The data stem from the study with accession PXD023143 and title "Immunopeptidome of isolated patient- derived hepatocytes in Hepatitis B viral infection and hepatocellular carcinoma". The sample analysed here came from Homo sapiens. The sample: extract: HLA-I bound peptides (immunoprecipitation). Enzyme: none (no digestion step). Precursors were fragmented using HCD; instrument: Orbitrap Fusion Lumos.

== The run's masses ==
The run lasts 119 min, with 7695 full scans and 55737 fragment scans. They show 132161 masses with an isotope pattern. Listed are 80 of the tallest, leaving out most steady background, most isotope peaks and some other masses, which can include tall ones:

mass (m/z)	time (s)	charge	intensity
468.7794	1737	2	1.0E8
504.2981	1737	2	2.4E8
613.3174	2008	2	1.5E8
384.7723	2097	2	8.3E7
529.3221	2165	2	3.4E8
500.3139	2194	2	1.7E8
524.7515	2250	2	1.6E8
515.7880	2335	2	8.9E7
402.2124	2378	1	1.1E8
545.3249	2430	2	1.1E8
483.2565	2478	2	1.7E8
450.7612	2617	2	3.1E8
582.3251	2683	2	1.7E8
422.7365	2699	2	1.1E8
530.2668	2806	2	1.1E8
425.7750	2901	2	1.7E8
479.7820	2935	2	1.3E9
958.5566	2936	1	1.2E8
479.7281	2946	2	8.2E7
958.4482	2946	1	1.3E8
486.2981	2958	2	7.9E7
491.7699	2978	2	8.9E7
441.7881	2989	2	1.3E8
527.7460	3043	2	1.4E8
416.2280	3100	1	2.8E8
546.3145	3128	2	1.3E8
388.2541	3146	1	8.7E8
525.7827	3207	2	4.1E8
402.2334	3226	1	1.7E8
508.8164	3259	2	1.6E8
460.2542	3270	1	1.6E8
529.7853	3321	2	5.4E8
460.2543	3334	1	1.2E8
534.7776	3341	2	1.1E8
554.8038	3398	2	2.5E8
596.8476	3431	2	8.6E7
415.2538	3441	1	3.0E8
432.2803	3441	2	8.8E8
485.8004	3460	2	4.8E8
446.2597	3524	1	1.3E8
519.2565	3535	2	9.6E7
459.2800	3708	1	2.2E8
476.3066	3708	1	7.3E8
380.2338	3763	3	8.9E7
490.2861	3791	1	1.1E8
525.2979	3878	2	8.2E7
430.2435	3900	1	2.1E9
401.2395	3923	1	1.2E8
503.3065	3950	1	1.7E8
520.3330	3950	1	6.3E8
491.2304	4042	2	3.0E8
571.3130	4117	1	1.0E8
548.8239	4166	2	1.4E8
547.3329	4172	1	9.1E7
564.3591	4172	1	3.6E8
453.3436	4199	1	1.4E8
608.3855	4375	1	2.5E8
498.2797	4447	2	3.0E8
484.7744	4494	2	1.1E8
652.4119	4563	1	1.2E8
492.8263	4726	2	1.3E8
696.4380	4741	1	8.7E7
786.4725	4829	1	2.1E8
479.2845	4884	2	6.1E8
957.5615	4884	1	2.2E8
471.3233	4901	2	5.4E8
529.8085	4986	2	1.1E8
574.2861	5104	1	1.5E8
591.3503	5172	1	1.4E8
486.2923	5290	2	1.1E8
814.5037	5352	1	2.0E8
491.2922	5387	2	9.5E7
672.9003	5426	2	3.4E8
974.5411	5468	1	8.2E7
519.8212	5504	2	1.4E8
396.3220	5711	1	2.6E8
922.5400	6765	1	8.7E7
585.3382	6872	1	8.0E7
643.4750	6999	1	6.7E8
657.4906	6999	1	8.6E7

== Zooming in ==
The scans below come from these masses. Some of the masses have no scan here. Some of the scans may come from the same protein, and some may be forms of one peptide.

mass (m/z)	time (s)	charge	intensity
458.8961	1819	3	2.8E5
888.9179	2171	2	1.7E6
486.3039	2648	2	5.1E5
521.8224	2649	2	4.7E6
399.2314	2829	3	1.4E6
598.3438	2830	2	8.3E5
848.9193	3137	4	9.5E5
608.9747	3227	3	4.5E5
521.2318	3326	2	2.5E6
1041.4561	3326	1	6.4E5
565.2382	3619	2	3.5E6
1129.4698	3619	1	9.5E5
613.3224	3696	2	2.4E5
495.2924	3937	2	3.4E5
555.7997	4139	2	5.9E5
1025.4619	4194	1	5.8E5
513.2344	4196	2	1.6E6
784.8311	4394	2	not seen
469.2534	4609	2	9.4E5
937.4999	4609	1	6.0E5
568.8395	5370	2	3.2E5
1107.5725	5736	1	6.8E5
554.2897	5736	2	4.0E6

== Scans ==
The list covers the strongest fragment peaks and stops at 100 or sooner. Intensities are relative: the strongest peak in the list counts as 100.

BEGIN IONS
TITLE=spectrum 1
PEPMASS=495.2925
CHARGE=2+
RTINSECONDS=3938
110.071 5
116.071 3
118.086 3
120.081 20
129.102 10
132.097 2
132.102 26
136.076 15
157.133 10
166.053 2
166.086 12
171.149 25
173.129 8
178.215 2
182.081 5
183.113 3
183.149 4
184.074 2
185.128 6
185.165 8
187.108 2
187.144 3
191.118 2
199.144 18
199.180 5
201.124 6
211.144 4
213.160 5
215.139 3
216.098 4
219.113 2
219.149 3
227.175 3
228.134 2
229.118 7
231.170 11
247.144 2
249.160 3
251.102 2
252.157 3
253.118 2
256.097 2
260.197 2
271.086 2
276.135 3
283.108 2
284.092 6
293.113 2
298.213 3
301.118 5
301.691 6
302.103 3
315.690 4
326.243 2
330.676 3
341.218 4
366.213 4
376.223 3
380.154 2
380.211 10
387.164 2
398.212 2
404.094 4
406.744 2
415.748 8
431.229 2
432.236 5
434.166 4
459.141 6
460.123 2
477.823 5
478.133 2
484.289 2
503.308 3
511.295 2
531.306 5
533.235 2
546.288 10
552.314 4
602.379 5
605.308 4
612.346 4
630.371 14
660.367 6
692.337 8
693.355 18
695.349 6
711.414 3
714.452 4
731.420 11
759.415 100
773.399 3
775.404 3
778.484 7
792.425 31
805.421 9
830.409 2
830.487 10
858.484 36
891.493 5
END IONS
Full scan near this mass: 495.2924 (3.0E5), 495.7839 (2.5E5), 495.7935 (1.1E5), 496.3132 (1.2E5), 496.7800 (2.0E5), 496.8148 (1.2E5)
Putative IDs: {"FQRVVEVL": "near certain, 98%"}
Protein: ER degradation-enhancing alpha-mannosidase-like protein 2 (EDEM2, Q9BV94)
Ion assignments: 120.08 is immonium F, 132.10 is y1, 213.16 is y2-18, 231.17 is y2, 276.14 is b2, 315.69 is b5(2+), 380.21 is b6(2+), 432.24 is b3, 484.29 is internal RVVE, 503.31 is a4, 531.31 is b4, 602.38 is a5, 630.37 is b5, 714.45 is y6, 731.42 is a6, 759.42 is b6, 830.49 is a7, 858.48 is b7
Probably mixed in: VVVFGNDKL, charge 2, m/z 495.78; its peaks: 199.14 is b2, 260.20 is y2, 298.21 is b3, 546.29 is y5, 693.36 is y6, 792.43 is y7, 891.49 is y8

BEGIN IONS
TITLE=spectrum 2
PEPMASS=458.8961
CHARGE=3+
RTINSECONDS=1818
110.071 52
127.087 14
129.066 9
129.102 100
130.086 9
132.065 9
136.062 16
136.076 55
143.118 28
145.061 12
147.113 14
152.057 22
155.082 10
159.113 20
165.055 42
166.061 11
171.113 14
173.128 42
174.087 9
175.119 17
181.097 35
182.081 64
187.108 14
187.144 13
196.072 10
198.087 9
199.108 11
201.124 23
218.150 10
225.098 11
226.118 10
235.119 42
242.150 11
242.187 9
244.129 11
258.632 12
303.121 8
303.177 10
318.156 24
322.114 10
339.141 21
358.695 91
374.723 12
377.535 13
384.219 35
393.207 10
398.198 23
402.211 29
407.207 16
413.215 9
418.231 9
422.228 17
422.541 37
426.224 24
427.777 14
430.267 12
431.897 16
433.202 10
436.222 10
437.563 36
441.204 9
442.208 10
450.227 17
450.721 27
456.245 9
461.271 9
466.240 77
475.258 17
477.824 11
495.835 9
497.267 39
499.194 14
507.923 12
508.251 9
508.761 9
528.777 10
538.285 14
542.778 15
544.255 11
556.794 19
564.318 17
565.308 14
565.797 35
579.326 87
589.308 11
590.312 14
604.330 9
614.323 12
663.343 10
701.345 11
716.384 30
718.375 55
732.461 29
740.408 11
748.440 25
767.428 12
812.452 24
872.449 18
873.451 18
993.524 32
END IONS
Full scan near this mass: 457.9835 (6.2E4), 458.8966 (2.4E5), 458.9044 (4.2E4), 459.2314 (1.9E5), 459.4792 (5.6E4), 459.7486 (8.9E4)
Putative IDs: {"M[+15.9949]PHPETKKDLY": "near certain, 99%"}
Protein: Bifunctional 3'-phosphoadenosine 5'-phosphosulfate synthase 2 (PAPSS2, O95340)
Ion assignments: 110.07 is immonium H, 136.08 is immonium Y, 181.10 is b2-64, 182.08 is y1, 318.16 is b3-64, 377.54 is y9(3+), 384.22 is y6(2+), 437.56 is precursor-64(3+), 497.27 is y8(2+), 538.29 is y4, 544.26 is b5-64, 556.79 is y9-18(2+), 565.80 is y9(2+), 614.32 is y10(2+), 767.43 is y6, 993.52 is y8

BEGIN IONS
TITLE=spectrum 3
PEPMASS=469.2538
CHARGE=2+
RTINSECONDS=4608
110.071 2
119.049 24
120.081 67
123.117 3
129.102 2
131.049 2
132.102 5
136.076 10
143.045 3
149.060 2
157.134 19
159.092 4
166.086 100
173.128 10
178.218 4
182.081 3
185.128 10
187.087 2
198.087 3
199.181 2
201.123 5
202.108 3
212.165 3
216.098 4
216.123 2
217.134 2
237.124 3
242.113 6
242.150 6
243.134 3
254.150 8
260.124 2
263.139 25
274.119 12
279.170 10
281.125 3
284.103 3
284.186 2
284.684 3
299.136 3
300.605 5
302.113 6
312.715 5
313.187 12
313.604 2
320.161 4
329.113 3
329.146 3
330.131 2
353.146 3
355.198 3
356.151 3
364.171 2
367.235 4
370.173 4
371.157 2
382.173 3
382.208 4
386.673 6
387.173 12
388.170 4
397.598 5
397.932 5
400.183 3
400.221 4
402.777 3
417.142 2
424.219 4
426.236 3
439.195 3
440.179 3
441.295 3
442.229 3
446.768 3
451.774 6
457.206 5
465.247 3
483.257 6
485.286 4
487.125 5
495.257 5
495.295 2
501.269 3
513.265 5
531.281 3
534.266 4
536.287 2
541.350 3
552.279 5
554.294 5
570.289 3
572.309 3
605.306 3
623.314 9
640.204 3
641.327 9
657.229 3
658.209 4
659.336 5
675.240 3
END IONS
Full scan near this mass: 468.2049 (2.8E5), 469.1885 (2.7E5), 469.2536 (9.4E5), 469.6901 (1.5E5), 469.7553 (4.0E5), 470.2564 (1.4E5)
Putative IDs: {"ALQSTASLF": "near certain, 99%"}
Protein: Signal transducer CD24 (CD24, P25063)
Ion assignments: 120.08 is immonium F, 157.13 is a2, 166.09 is y1, 173.13 is internal SL-28, 185.13 is b2, 198.09 is internal QS-18, 201.12 is internal SL, 216.10 is internal QS, 242.11 is internal STA-18, 242.15 is internal LQ, 260.12 is internal STA, 279.17 is y2, 313.19 is b3, 382.21 is b4-18, 400.22 is b4, 483.26 is b5-18, 501.27 is b5, 554.29 is b6-18, 572.31 is b6, 641.33 is b7-18, 659.34 is b7

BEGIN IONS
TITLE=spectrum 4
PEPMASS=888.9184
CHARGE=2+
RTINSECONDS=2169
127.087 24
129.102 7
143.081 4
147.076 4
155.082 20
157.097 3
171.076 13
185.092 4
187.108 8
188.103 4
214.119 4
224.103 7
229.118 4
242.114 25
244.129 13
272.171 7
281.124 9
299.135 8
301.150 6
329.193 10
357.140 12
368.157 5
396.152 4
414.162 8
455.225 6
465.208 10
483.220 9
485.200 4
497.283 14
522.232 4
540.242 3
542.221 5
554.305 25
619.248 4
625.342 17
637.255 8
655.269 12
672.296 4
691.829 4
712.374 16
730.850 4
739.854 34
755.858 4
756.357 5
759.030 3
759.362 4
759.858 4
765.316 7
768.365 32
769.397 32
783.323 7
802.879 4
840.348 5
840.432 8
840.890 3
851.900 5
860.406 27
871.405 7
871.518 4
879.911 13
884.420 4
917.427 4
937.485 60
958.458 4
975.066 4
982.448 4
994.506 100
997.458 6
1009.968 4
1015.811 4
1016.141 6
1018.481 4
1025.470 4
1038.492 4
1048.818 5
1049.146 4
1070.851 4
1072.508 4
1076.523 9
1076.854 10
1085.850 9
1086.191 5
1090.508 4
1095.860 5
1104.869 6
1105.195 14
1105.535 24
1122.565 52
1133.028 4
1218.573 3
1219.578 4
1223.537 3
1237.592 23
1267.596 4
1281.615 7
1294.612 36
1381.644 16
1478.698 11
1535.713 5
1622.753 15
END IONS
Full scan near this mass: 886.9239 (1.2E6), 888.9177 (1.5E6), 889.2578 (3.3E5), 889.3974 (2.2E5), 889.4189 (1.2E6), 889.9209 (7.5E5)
Putative IDs: no reliable match

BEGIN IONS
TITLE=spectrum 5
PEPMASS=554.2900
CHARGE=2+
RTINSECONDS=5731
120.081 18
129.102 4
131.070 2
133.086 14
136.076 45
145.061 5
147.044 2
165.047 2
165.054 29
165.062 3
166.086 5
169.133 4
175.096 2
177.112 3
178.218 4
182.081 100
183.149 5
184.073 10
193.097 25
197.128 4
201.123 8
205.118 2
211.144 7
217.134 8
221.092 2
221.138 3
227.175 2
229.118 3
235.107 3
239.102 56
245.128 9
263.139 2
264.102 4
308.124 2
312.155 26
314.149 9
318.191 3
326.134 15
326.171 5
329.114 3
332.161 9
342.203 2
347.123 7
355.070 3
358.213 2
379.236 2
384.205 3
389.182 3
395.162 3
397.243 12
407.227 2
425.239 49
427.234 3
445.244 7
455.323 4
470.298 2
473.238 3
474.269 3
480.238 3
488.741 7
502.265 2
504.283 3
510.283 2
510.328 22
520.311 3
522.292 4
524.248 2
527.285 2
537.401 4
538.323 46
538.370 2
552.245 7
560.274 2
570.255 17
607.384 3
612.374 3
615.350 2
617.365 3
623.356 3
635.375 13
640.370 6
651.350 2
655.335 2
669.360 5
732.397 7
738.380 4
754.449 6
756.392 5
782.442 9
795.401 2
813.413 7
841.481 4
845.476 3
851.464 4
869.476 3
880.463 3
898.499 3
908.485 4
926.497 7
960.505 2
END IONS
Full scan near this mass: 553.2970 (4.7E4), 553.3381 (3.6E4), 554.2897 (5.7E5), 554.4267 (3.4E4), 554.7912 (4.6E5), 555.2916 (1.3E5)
Putative IDs: {"LPVDLPFSGY": "near certain, 98%"}
Protein: Cytochrome P450 26B1 (CYP26B1, Q9NR63)
Ion assignments: 120.08 is immonium F, 136.08 is immonium Y, 145.06 is internal SG, 169.13 is internal PV-28, 182.08 is y1, 183.15 is a2, 197.13 is internal PV, 201.12 is internal DL-28, 211.14 is b2, 217.13 is internal PF-28, 221.09 is y2-18, 229.12 is internal DL, 235.11 is internal FS, 239.10 is y2, 245.13 is internal PF, 308.12 is y3-18, 312.16 is internal PVD, 314.15 is internal PFS-18, 326.13 is y3, 326.17 is internal DLP, 332.16 is internal PFS, 358.21 is internal LPF, 389.18 is internal PFSG, 397.24 is a4, 407.23 is b4-18, 425.24 is b4, 445.24 is internal LPFS, 473.24 is internal DLPF, 510.33 is a5, 520.31 is b5-18, 522.29 is internal PVDLP, 538.32 is b5, 552.25 is y5-18, 570.26 is y5, 607.38 is a6, 617.37 is b6-18, 635.38 is b6, 669.36 is internal PVDLPF, 754.45 is a7, 782.44 is b7, 841.48 is a8, 851.46 is b8-18, 869.48 is b8, 898.50 is a9, 908.49 is b9-18, 926.50 is b9

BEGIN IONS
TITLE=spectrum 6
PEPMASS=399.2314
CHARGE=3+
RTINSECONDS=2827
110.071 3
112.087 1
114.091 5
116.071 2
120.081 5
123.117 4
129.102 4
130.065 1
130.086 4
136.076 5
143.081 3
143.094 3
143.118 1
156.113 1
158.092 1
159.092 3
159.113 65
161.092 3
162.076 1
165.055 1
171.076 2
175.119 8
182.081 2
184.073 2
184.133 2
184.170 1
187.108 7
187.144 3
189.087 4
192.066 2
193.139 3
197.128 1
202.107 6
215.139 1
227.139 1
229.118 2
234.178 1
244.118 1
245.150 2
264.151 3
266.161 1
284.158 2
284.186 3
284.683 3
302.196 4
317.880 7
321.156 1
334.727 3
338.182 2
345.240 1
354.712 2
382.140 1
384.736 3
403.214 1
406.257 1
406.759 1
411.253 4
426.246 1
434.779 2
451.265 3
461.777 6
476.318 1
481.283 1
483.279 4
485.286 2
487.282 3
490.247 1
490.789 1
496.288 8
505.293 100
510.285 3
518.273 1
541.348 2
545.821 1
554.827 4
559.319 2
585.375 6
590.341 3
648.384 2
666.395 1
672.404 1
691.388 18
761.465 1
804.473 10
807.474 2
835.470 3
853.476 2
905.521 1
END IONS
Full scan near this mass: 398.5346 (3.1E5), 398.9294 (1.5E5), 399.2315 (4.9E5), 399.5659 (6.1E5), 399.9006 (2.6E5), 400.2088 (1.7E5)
Putative IDs: {"SVSTITRIYR": "near certain, 99%"}
Protein: Huntingtin (HTT, P42858)
Ion assignments: 112.09 is immonium R-17, 136.08 is immonium Y, 158.09 is y1-17, 159.11 is a2, 161.09 is internal ST-28, 171.08 is internal ST-18, 175.12 is y1, 187.11 is b2, 187.14 is internal TI-28, 189.09 is internal ST, 197.13 is internal TI-18, 215.14 is internal TI, 321.16 is y2-17, 338.18 is y2, 354.71 is y5(2+), 411.25 is y6(2+), 451.27 is y3, 461.78 is y7(2+), 496.29 is y8-18(2+), 505.29 is y8(2+), 545.82 is y9-18(2+), 554.83 is y9(2+), 590.34 is y4-17, 691.39 is y5-17, 804.47 is y6-17, 905.52 is y7-17

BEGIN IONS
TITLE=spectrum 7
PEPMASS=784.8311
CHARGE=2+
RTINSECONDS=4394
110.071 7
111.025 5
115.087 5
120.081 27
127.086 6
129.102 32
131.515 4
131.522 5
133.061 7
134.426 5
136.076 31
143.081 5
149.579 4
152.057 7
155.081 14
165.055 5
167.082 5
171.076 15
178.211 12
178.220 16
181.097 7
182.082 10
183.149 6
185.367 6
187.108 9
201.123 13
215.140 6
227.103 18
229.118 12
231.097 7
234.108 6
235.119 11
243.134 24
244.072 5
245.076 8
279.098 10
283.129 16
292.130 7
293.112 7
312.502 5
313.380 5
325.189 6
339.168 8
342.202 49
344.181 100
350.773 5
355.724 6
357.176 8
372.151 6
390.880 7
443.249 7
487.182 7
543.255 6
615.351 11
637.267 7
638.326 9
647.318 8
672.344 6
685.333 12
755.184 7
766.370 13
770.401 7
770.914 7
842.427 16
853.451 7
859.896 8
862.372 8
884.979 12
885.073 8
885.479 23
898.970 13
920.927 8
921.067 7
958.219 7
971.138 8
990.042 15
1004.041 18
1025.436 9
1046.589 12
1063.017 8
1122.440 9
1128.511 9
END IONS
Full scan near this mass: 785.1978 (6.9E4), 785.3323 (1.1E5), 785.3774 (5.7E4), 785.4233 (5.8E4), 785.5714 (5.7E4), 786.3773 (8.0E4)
Putative IDs: no confident match

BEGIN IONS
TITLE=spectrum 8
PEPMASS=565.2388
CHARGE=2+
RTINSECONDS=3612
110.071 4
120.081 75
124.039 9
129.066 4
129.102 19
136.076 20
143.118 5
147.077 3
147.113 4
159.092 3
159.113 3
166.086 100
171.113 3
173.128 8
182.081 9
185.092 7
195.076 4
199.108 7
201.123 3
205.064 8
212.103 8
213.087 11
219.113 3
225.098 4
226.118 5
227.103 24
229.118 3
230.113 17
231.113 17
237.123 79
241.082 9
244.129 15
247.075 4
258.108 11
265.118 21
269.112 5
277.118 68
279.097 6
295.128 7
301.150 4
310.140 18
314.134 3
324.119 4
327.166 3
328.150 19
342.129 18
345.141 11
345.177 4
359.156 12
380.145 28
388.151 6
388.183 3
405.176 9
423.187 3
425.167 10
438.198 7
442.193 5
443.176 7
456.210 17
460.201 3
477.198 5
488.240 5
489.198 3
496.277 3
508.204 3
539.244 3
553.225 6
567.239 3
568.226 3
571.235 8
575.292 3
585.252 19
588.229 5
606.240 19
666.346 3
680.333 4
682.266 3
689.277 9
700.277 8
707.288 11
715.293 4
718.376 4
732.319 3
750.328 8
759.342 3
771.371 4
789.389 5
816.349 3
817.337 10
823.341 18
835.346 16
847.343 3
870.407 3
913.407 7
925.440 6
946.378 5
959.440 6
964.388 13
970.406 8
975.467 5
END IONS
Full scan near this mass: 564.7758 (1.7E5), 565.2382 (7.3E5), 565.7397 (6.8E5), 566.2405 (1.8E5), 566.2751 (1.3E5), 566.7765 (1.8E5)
Putative IDs: {"TYDPETQEF": "near certain, 99%"}
Protein: Peroxisomal acyl-coenzyme A oxidase 1 (ACOX1, Q15067)
Ion assignments: 120.08 is immonium F, 136.08 is immonium Y, 166.09 is y1, 185.09 is internal DP-28, 199.11 is internal PE-28, 212.10 is internal TQ-18, 213.09 is internal DP, 227.10 is internal PE, 230.11 is internal TQ, 237.12 is a2, 258.11 is internal QE, 265.12 is b2, 277.12 is y2-18, 279.10 is internal YD, 295.13 is y2, 310.14 is internal PET-18, 324.12 is internal DPE-18, 328.15 is internal PET, 342.13 is internal DPE, 359.16 is internal ETQ, 380.15 is b3, 405.18 is y3-18, 423.19 is y3, 443.18 is internal DPET, 456.21 is internal PETQ, 477.20 is b4, 585.25 is internal PETQE, 588.23 is b5-18, 606.24 is b5, 689.28 is b6-18, 707.29 is b6, 732.32 is y6-18, 750.33 is y6, 817.34 is b7-18, 835.35 is b7, 847.34 is y7-18, 946.38 is b8-18, 964.39 is b8

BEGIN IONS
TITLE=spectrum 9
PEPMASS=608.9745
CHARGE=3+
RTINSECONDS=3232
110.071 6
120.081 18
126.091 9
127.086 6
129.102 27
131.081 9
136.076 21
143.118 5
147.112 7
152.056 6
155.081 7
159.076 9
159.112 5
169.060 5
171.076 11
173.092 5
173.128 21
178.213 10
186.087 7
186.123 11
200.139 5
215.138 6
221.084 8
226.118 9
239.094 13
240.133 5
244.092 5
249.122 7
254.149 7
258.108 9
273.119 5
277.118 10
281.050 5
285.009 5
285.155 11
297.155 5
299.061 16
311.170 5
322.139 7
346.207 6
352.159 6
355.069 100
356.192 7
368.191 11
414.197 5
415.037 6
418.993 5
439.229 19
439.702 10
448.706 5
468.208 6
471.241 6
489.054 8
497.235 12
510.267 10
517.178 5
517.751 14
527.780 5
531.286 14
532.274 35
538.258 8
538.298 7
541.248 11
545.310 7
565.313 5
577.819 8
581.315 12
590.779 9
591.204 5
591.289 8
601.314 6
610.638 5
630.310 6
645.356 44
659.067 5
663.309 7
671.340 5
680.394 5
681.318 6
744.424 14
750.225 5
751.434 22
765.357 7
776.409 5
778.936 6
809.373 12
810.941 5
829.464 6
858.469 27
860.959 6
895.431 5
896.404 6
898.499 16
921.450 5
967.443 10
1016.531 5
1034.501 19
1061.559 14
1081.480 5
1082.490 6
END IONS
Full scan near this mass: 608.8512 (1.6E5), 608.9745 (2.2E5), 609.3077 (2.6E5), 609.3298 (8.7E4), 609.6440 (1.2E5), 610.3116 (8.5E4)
Putative IDs: {"ADVFVLVANSESTLMQT": "very likely, 90%"}
Protein: Mitofusin-2 (MFN2, O95140)
Ion assignments: 120.08 is immonium F, 159.08 is a2, 169.06 is b2-18, 532.27 is b5, 645.36 is b6, 663.31 is y6-17, 744.42 is b7, 809.37 is y7, 896.40 is y8, 1016.53 is b10, 1081.48 is y10, 1082.49 is y10 isotope

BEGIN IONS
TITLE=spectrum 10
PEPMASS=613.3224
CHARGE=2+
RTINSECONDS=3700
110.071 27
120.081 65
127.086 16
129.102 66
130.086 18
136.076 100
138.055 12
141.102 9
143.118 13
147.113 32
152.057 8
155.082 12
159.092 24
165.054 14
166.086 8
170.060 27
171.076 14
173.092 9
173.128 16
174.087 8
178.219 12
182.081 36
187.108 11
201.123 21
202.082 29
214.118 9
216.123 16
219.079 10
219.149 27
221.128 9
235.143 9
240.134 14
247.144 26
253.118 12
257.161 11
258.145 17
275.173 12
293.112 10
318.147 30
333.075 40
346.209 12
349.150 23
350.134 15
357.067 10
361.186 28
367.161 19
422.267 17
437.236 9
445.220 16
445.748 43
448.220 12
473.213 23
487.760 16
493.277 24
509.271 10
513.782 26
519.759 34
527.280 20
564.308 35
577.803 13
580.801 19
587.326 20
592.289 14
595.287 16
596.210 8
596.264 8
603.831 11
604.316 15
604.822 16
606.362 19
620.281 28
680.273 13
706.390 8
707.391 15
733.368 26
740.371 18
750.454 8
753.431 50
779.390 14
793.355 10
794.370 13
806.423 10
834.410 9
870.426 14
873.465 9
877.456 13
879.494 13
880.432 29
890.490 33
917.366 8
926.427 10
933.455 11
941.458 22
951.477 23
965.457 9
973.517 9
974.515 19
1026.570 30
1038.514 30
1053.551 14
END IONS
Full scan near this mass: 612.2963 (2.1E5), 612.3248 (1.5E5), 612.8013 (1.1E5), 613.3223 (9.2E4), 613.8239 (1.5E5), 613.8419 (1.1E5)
Putative IDs: {"ATYHFIFAQK": "near certain, 99%"}
Protein: Bridge-like lipid transfer protein family member 1 (BLTP1, Q2LD37)
Ion assignments: 110.07 is immonium H, 120.08 is immonium F, 129.10 is y1-18, 130.09 is y1-17, 136.08 is immonium Y, 147.11 is y1, 155.08 is b2-18, 173.09 is b2, 257.16 is y2-18, 258.15 is y2-17, 275.17 is y2, 318.15 is b3-18, 346.21 is y3, 437.24 is y7-17(2+), 445.22 is a4, 445.75 is y7(2+), 473.21 is b4, 493.28 is y4, 527.28 is y8(2+), 577.80 is y9(2+), 592.29 is a5, 604.32 is precursor-18(2+), 604.82 is precursor-18(2+) isotope, 606.36 is y5, 620.28 is b5, 733.37 is b6, 753.43 is y6, 873.47 is y7-17, 880.43 is b7, 890.49 is y7, 933.46 is b8-18, 951.48 is b8, 1053.55 is y8

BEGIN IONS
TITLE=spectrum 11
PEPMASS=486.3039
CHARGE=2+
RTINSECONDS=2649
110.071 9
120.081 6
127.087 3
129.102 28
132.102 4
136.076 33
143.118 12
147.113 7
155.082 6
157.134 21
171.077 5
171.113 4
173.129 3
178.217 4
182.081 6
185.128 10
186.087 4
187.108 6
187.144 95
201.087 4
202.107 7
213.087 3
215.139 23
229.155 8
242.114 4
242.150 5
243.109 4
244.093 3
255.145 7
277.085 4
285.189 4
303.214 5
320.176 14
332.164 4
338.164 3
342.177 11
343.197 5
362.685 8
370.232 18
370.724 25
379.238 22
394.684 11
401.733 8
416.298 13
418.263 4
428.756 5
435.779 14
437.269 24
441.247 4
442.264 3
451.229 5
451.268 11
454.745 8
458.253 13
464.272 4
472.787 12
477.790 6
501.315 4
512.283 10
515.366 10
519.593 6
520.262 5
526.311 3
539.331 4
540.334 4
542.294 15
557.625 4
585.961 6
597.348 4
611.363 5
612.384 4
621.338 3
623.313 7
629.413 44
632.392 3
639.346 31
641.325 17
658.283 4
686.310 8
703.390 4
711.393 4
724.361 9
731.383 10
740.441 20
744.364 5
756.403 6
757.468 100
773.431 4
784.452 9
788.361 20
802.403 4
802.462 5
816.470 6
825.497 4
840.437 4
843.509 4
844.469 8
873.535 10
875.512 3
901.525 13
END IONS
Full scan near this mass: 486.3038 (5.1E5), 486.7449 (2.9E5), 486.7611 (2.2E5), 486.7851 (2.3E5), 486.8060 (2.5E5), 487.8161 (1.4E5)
Putative IDs: {"TLQNVLRK": "near certain, 99%"}
Protein: Importin subunit beta-1 (KPNB1, Q14974)
Ion assignments: 129.10 is y1-18, 147.11 is y1, 187.14 is a2, 215.14 is b2, 303.21 is y2, 342.18 is internal QNV, 343.20 is b3, 370.72 is y6-17(2+), 379.24 is y6(2+), 416.30 is y3, 435.78 is y7(2+), 477.79 is precursor-17(2+), 515.37 is y4, 612.38 is y5-17, 629.41 is y5, 740.44 is y6-17, 757.47 is y6, 825.50 is b7

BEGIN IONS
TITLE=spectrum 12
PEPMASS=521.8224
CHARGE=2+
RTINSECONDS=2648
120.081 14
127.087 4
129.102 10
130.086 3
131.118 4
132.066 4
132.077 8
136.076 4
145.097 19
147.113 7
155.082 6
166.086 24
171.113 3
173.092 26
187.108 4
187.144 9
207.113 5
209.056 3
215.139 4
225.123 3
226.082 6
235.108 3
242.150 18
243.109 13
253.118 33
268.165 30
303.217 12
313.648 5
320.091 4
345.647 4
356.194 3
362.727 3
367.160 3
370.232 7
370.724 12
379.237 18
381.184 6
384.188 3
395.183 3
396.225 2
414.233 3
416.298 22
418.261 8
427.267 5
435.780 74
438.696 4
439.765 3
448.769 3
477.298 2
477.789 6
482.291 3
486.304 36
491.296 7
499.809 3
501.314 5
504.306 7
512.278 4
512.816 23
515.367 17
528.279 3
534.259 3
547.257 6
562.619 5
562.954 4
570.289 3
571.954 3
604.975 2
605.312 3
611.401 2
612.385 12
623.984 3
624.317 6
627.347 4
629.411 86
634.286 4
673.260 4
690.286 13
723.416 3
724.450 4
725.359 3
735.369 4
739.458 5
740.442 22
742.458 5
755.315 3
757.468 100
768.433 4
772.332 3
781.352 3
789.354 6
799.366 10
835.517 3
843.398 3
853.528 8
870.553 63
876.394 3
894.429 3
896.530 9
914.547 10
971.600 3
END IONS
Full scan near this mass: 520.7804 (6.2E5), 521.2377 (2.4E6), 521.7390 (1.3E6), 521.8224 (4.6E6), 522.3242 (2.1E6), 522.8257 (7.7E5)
Compared with scan 11, this peptide measures about 71.04 Da heavier. Recurring here: that scan's y1, y2, y3, y4, y5, y6, y6(2+) and y7(2+). Shifted by that mass: that scan's b3 to 414.23 (b4 here), b7 to 896.53 (b8 here).
Putative IDs: {"ATLQNVLRK": "near certain, 99%"}
Protein: Importin subunit beta-1 (KPNB1, Q14974)
Ion assignments: 129.10 is y1-18, 130.09 is y1-17, 145.10 is a2, 147.11 is y1, 155.08 is b2-18, 173.09 is b2, 187.14 is internal TL-28, 215.14 is internal TL, 242.15 is internal LQ, 268.17 is b3-18, 303.22 is y2, 356.19 is internal LQN, 370.72 is y6-17(2+), 379.24 is y6(2+), 396.23 is b4-18, 414.23 is b4, 416.30 is y3, 427.27 is y7-17(2+), 435.78 is y7(2+), 439.77 is b8-18(2+), 448.77 is b8(2+), 477.30 is y8-18(2+), 477.79 is y8-17(2+), 486.30 is y8(2+), 512.82 is precursor-18(2+), 515.37 is y4, 528.28 is b5, 612.39 is y5-17, 627.35 is b6, 629.41 is y5, 757.47 is y6, 853.53 is y7-17, 870.55 is y7, 896.53 is b8, 971.60 is y8
Probably mixed in: NQKDGM[+15.9949]VSF, charge 2, m/z 521.24; its peaks: 166.09 is y1, 243.11 is b2, 253.12 is y2, 690.29 is b6, 789.35 is b7, 799.37 is y7, 876.39 is b8

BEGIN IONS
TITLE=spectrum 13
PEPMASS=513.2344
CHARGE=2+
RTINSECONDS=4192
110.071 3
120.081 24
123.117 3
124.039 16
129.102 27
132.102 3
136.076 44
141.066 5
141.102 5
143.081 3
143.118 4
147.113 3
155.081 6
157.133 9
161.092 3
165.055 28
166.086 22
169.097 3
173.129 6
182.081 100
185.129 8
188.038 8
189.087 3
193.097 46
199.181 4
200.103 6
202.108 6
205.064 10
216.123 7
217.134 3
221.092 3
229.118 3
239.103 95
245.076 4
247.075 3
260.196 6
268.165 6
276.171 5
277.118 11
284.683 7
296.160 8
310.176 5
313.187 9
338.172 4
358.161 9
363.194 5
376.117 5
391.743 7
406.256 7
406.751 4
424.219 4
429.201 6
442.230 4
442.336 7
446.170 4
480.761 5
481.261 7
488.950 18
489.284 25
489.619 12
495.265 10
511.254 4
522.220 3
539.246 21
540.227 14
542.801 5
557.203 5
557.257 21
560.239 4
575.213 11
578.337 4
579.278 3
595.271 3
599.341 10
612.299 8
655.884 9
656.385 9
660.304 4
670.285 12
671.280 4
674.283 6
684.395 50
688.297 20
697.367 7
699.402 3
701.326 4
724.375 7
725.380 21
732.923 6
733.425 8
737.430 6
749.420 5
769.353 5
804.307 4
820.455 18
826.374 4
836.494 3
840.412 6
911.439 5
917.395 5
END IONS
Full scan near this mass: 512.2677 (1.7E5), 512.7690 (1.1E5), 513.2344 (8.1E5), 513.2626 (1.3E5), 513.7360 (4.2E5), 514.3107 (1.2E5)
Putative IDs: {"QAIEDMVGY": "near certain, 99%"}
Protein: 26S proteasome non-ATPase regulatory subunit 1 (PSMD1, Q99460)
Ion assignments: 136.08 is immonium Y, 182.08 is y1, 200.10 is b2, 221.09 is y2-18, 239.10 is y2, 296.16 is b3-17, 313.19 is b3, 338.17 is y3, 358.16 is internal IED, 376.12 is internal EDM, 424.22 is b4-18, 429.20 is internal AIED, 442.23 is b4, 539.25 is b5-18, 540.23 is b5-17, 557.26 is b5, 660.30 is a6, 670.29 is b6-18, 688.30 is b6, 769.35 is b7-18

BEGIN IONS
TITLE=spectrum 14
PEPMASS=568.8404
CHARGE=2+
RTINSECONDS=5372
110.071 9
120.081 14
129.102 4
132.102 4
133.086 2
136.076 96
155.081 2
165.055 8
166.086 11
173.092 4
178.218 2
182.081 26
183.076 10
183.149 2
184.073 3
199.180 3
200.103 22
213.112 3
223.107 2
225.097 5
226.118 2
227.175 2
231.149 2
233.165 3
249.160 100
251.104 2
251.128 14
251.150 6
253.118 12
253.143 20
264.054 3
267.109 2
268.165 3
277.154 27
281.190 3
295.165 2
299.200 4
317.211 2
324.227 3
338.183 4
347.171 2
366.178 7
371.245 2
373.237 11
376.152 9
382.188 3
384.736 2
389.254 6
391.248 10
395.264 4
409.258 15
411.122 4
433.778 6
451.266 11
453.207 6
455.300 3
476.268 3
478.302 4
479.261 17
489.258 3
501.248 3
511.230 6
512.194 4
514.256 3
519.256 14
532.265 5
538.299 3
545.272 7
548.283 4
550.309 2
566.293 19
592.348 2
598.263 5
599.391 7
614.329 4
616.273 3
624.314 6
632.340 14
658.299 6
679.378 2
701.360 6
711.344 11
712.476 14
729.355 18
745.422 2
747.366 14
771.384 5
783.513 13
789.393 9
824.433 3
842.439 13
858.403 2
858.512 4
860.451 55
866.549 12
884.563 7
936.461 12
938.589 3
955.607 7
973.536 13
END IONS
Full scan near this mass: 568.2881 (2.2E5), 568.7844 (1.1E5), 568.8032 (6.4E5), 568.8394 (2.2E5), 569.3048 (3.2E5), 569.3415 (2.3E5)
Putative IDs: {"KLFPLLATAY": "near certain, 99%"}
Protein: Peroxisomal acyl-coenzyme A oxidase 1 (ACOX1, Q15067)
Ion assignments: 120.08 is immonium F, 136.08 is immonium Y, 182.08 is y1, 253.12 is y2, 324.23 is internal PLL, 371.25 is b3-18, 389.25 is b3, 395.26 is internal PLLA, 433.78 is b8-18(2+), 478.30 is b9(2+), 599.39 is b5, 712.48 is b6, 783.51 is b7, 866.55 is b8-18, 884.56 is b8
Probably mixed in: YLLDLHSYL, charge 2, m/z 568.80; its peaks: 132.10 is y1, 277.15 is b2, 295.17 is y2, 519.26 is y4, 632.34 is y5, 747.37 is y6, 842.44 is b7, 860.45 is y7, 973.54 is y8

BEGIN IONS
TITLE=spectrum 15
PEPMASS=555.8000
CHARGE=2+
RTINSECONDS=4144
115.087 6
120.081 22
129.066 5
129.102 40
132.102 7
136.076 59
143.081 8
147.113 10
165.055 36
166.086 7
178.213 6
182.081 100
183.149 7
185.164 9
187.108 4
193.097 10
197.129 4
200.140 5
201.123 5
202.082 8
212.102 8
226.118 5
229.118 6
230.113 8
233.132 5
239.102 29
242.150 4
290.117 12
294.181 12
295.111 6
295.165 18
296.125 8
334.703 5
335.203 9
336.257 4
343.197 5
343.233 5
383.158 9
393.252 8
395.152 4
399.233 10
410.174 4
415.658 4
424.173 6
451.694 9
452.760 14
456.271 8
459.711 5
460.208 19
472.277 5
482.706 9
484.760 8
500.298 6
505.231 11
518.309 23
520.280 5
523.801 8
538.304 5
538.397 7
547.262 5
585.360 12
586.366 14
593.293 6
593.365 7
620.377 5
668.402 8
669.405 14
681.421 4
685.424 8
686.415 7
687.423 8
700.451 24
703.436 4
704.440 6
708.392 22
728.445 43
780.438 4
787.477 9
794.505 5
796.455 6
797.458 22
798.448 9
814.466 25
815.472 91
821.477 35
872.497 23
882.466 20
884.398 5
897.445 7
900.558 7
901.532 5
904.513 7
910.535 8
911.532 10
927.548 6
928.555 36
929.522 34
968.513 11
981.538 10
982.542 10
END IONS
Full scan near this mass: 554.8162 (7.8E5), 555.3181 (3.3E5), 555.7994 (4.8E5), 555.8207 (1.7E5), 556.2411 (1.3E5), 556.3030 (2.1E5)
Putative IDs: {"RLFTPISGGY": "near certain, 99%"}
Protein: Cytochrome P450 26B1 (CYP26B1, Q9NR63)
Ion assignments: 120.08 is immonium F, 136.08 is immonium Y, 182.08 is y1, 202.08 is internal SGG, 239.10 is y2, 296.13 is y3, 383.16 is y4, 399.23 is b7-18(2+), 500.30 is b4-18, 518.31 is b4, 593.29 is y6, 700.45 is a6, 728.45 is b6, 787.48 is a7, 797.46 is b7-18, 798.45 is b7-17, 815.47 is b7, 872.50 is b8, 929.52 is b9
Probably mixed in: KLTELTQLY, charge 2, m/z 554.82; its peaks: 295.17 is y2, 343.23 is b3, 472.28 is b4, 585.36 is b5, 814.47 is b7, 927.55 is b8

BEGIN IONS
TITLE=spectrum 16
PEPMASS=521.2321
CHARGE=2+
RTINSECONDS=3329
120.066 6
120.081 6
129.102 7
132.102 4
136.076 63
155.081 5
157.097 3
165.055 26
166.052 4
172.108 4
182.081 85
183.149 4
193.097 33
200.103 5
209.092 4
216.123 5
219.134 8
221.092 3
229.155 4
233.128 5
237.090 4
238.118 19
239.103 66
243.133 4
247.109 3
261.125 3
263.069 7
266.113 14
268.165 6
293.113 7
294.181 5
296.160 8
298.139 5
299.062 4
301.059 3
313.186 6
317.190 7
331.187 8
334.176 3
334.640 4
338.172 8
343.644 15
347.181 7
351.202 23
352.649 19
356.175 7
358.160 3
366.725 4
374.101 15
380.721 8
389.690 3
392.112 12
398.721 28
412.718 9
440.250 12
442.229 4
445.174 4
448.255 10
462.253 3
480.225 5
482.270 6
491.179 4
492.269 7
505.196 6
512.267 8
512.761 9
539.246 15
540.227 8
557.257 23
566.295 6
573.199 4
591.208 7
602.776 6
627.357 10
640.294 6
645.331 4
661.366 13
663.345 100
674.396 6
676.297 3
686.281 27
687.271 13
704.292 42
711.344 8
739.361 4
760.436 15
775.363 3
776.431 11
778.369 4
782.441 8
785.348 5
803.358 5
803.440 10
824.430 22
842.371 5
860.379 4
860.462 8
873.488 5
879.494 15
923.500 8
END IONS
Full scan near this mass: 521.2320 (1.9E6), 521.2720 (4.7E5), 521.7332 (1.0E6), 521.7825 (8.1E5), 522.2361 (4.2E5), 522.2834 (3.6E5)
Relative to scan 13, this peptide measures about 16.00 Da heavier. Shared peaks include scan 13's b2, b3, b4, b5, y1, y2 and y3. Moved by the same mass: scan 13's b6 to 704.29.
Putative IDs: {"QAIEDM[+15.9949]VGY": "near certain, 99%"}
Protein: 26S proteasome non-ATPase regulatory subunit 1 (PSMD1, Q99460)
Ion assignments: 136.08 is immonium Y, 172.11 is a2, 182.08 is y1, 200.10 is b2, 221.09 is y2-18, 239.10 is y2, 296.16 is b3-17, 313.19 is b3, 338.17 is y3, 358.16 is internal IED, 374.10 is internal EDM[+15.9949]-18, 392.11 is internal EDM[+15.9949], 442.23 is b4, 491.18 is internal EDM[+15.9949]V, 505.20 is internal IEDM[+15.9949], 539.25 is b5-18, 540.23 is b5-17, 557.26 is b5, 640.29 is b6-64, 676.30 is a6, 686.28 is b6-18, 687.27 is b6-17, 704.29 is b6, 739.36 is b7-64, 775.36 is a7, 785.35 is b7-18, 803.36 is b7, 860.38 is b8

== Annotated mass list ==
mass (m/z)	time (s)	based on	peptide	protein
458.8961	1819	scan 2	M[+15.9949]PHPETKKDLY	PAPSS2
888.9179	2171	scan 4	unknown	-
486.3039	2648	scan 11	TLQNVLRK	KPNB1
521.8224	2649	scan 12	ATLQNVLRK	KPNB1
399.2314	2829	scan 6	SVSTITRIYR	HTT
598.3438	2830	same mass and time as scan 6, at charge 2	SVSTITRIYR	HTT
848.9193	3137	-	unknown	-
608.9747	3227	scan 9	ADVFVLVANSESTLMQT	MFN2
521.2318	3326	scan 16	QAIEDM[+15.9949]VGY	PSMD1
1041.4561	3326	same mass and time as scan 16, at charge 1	QAIEDM[+15.9949]VGY	PSMD1
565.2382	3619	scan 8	TYDPETQEF	ACOX1
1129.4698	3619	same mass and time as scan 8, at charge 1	TYDPETQEF	ACOX1
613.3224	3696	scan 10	ATYHFIFAQK	BLTP1
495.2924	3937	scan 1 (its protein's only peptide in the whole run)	FQRVVEVL	EDEM2 (rests on one peptide)
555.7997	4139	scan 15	RLFTPISGGY	CYP26B1
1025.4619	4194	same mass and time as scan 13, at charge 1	QAIEDMVGY	PSMD1
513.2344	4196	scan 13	QAIEDMVGY	PSMD1
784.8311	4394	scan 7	unknown	-
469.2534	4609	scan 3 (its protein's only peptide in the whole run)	ALQSTASLF	CD24 (rests on one peptide)
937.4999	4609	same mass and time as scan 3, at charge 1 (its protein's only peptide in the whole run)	ALQSTASLF	CD24 (rests on one peptide)
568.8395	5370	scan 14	KLFPLLATAY	ACOX1
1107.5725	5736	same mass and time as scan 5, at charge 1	LPVDLPFSGY	CYP26B1
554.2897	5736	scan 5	LPVDLPFSGY	CYP26B1

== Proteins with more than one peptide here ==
- Scans 5 and 15: 2 peptides of Cytochrome P450 26B1 (CYP26B1, Q9NR63). These scans cover residues 224-233 and 363-372 of its 512 residues.
- Scans 8 and 14: 2 peptides of Peroxisomal acyl-coenzyme A oxidase 1 (ACOX1, Q15067). These scans cover residues 155-163 and 330-339 of its 660 residues.
- Scans 11 and 12: 2 peptides of Importin subunit beta-1 (KPNB1, Q14974). These scans cover residues 586-594 of its 876 residues.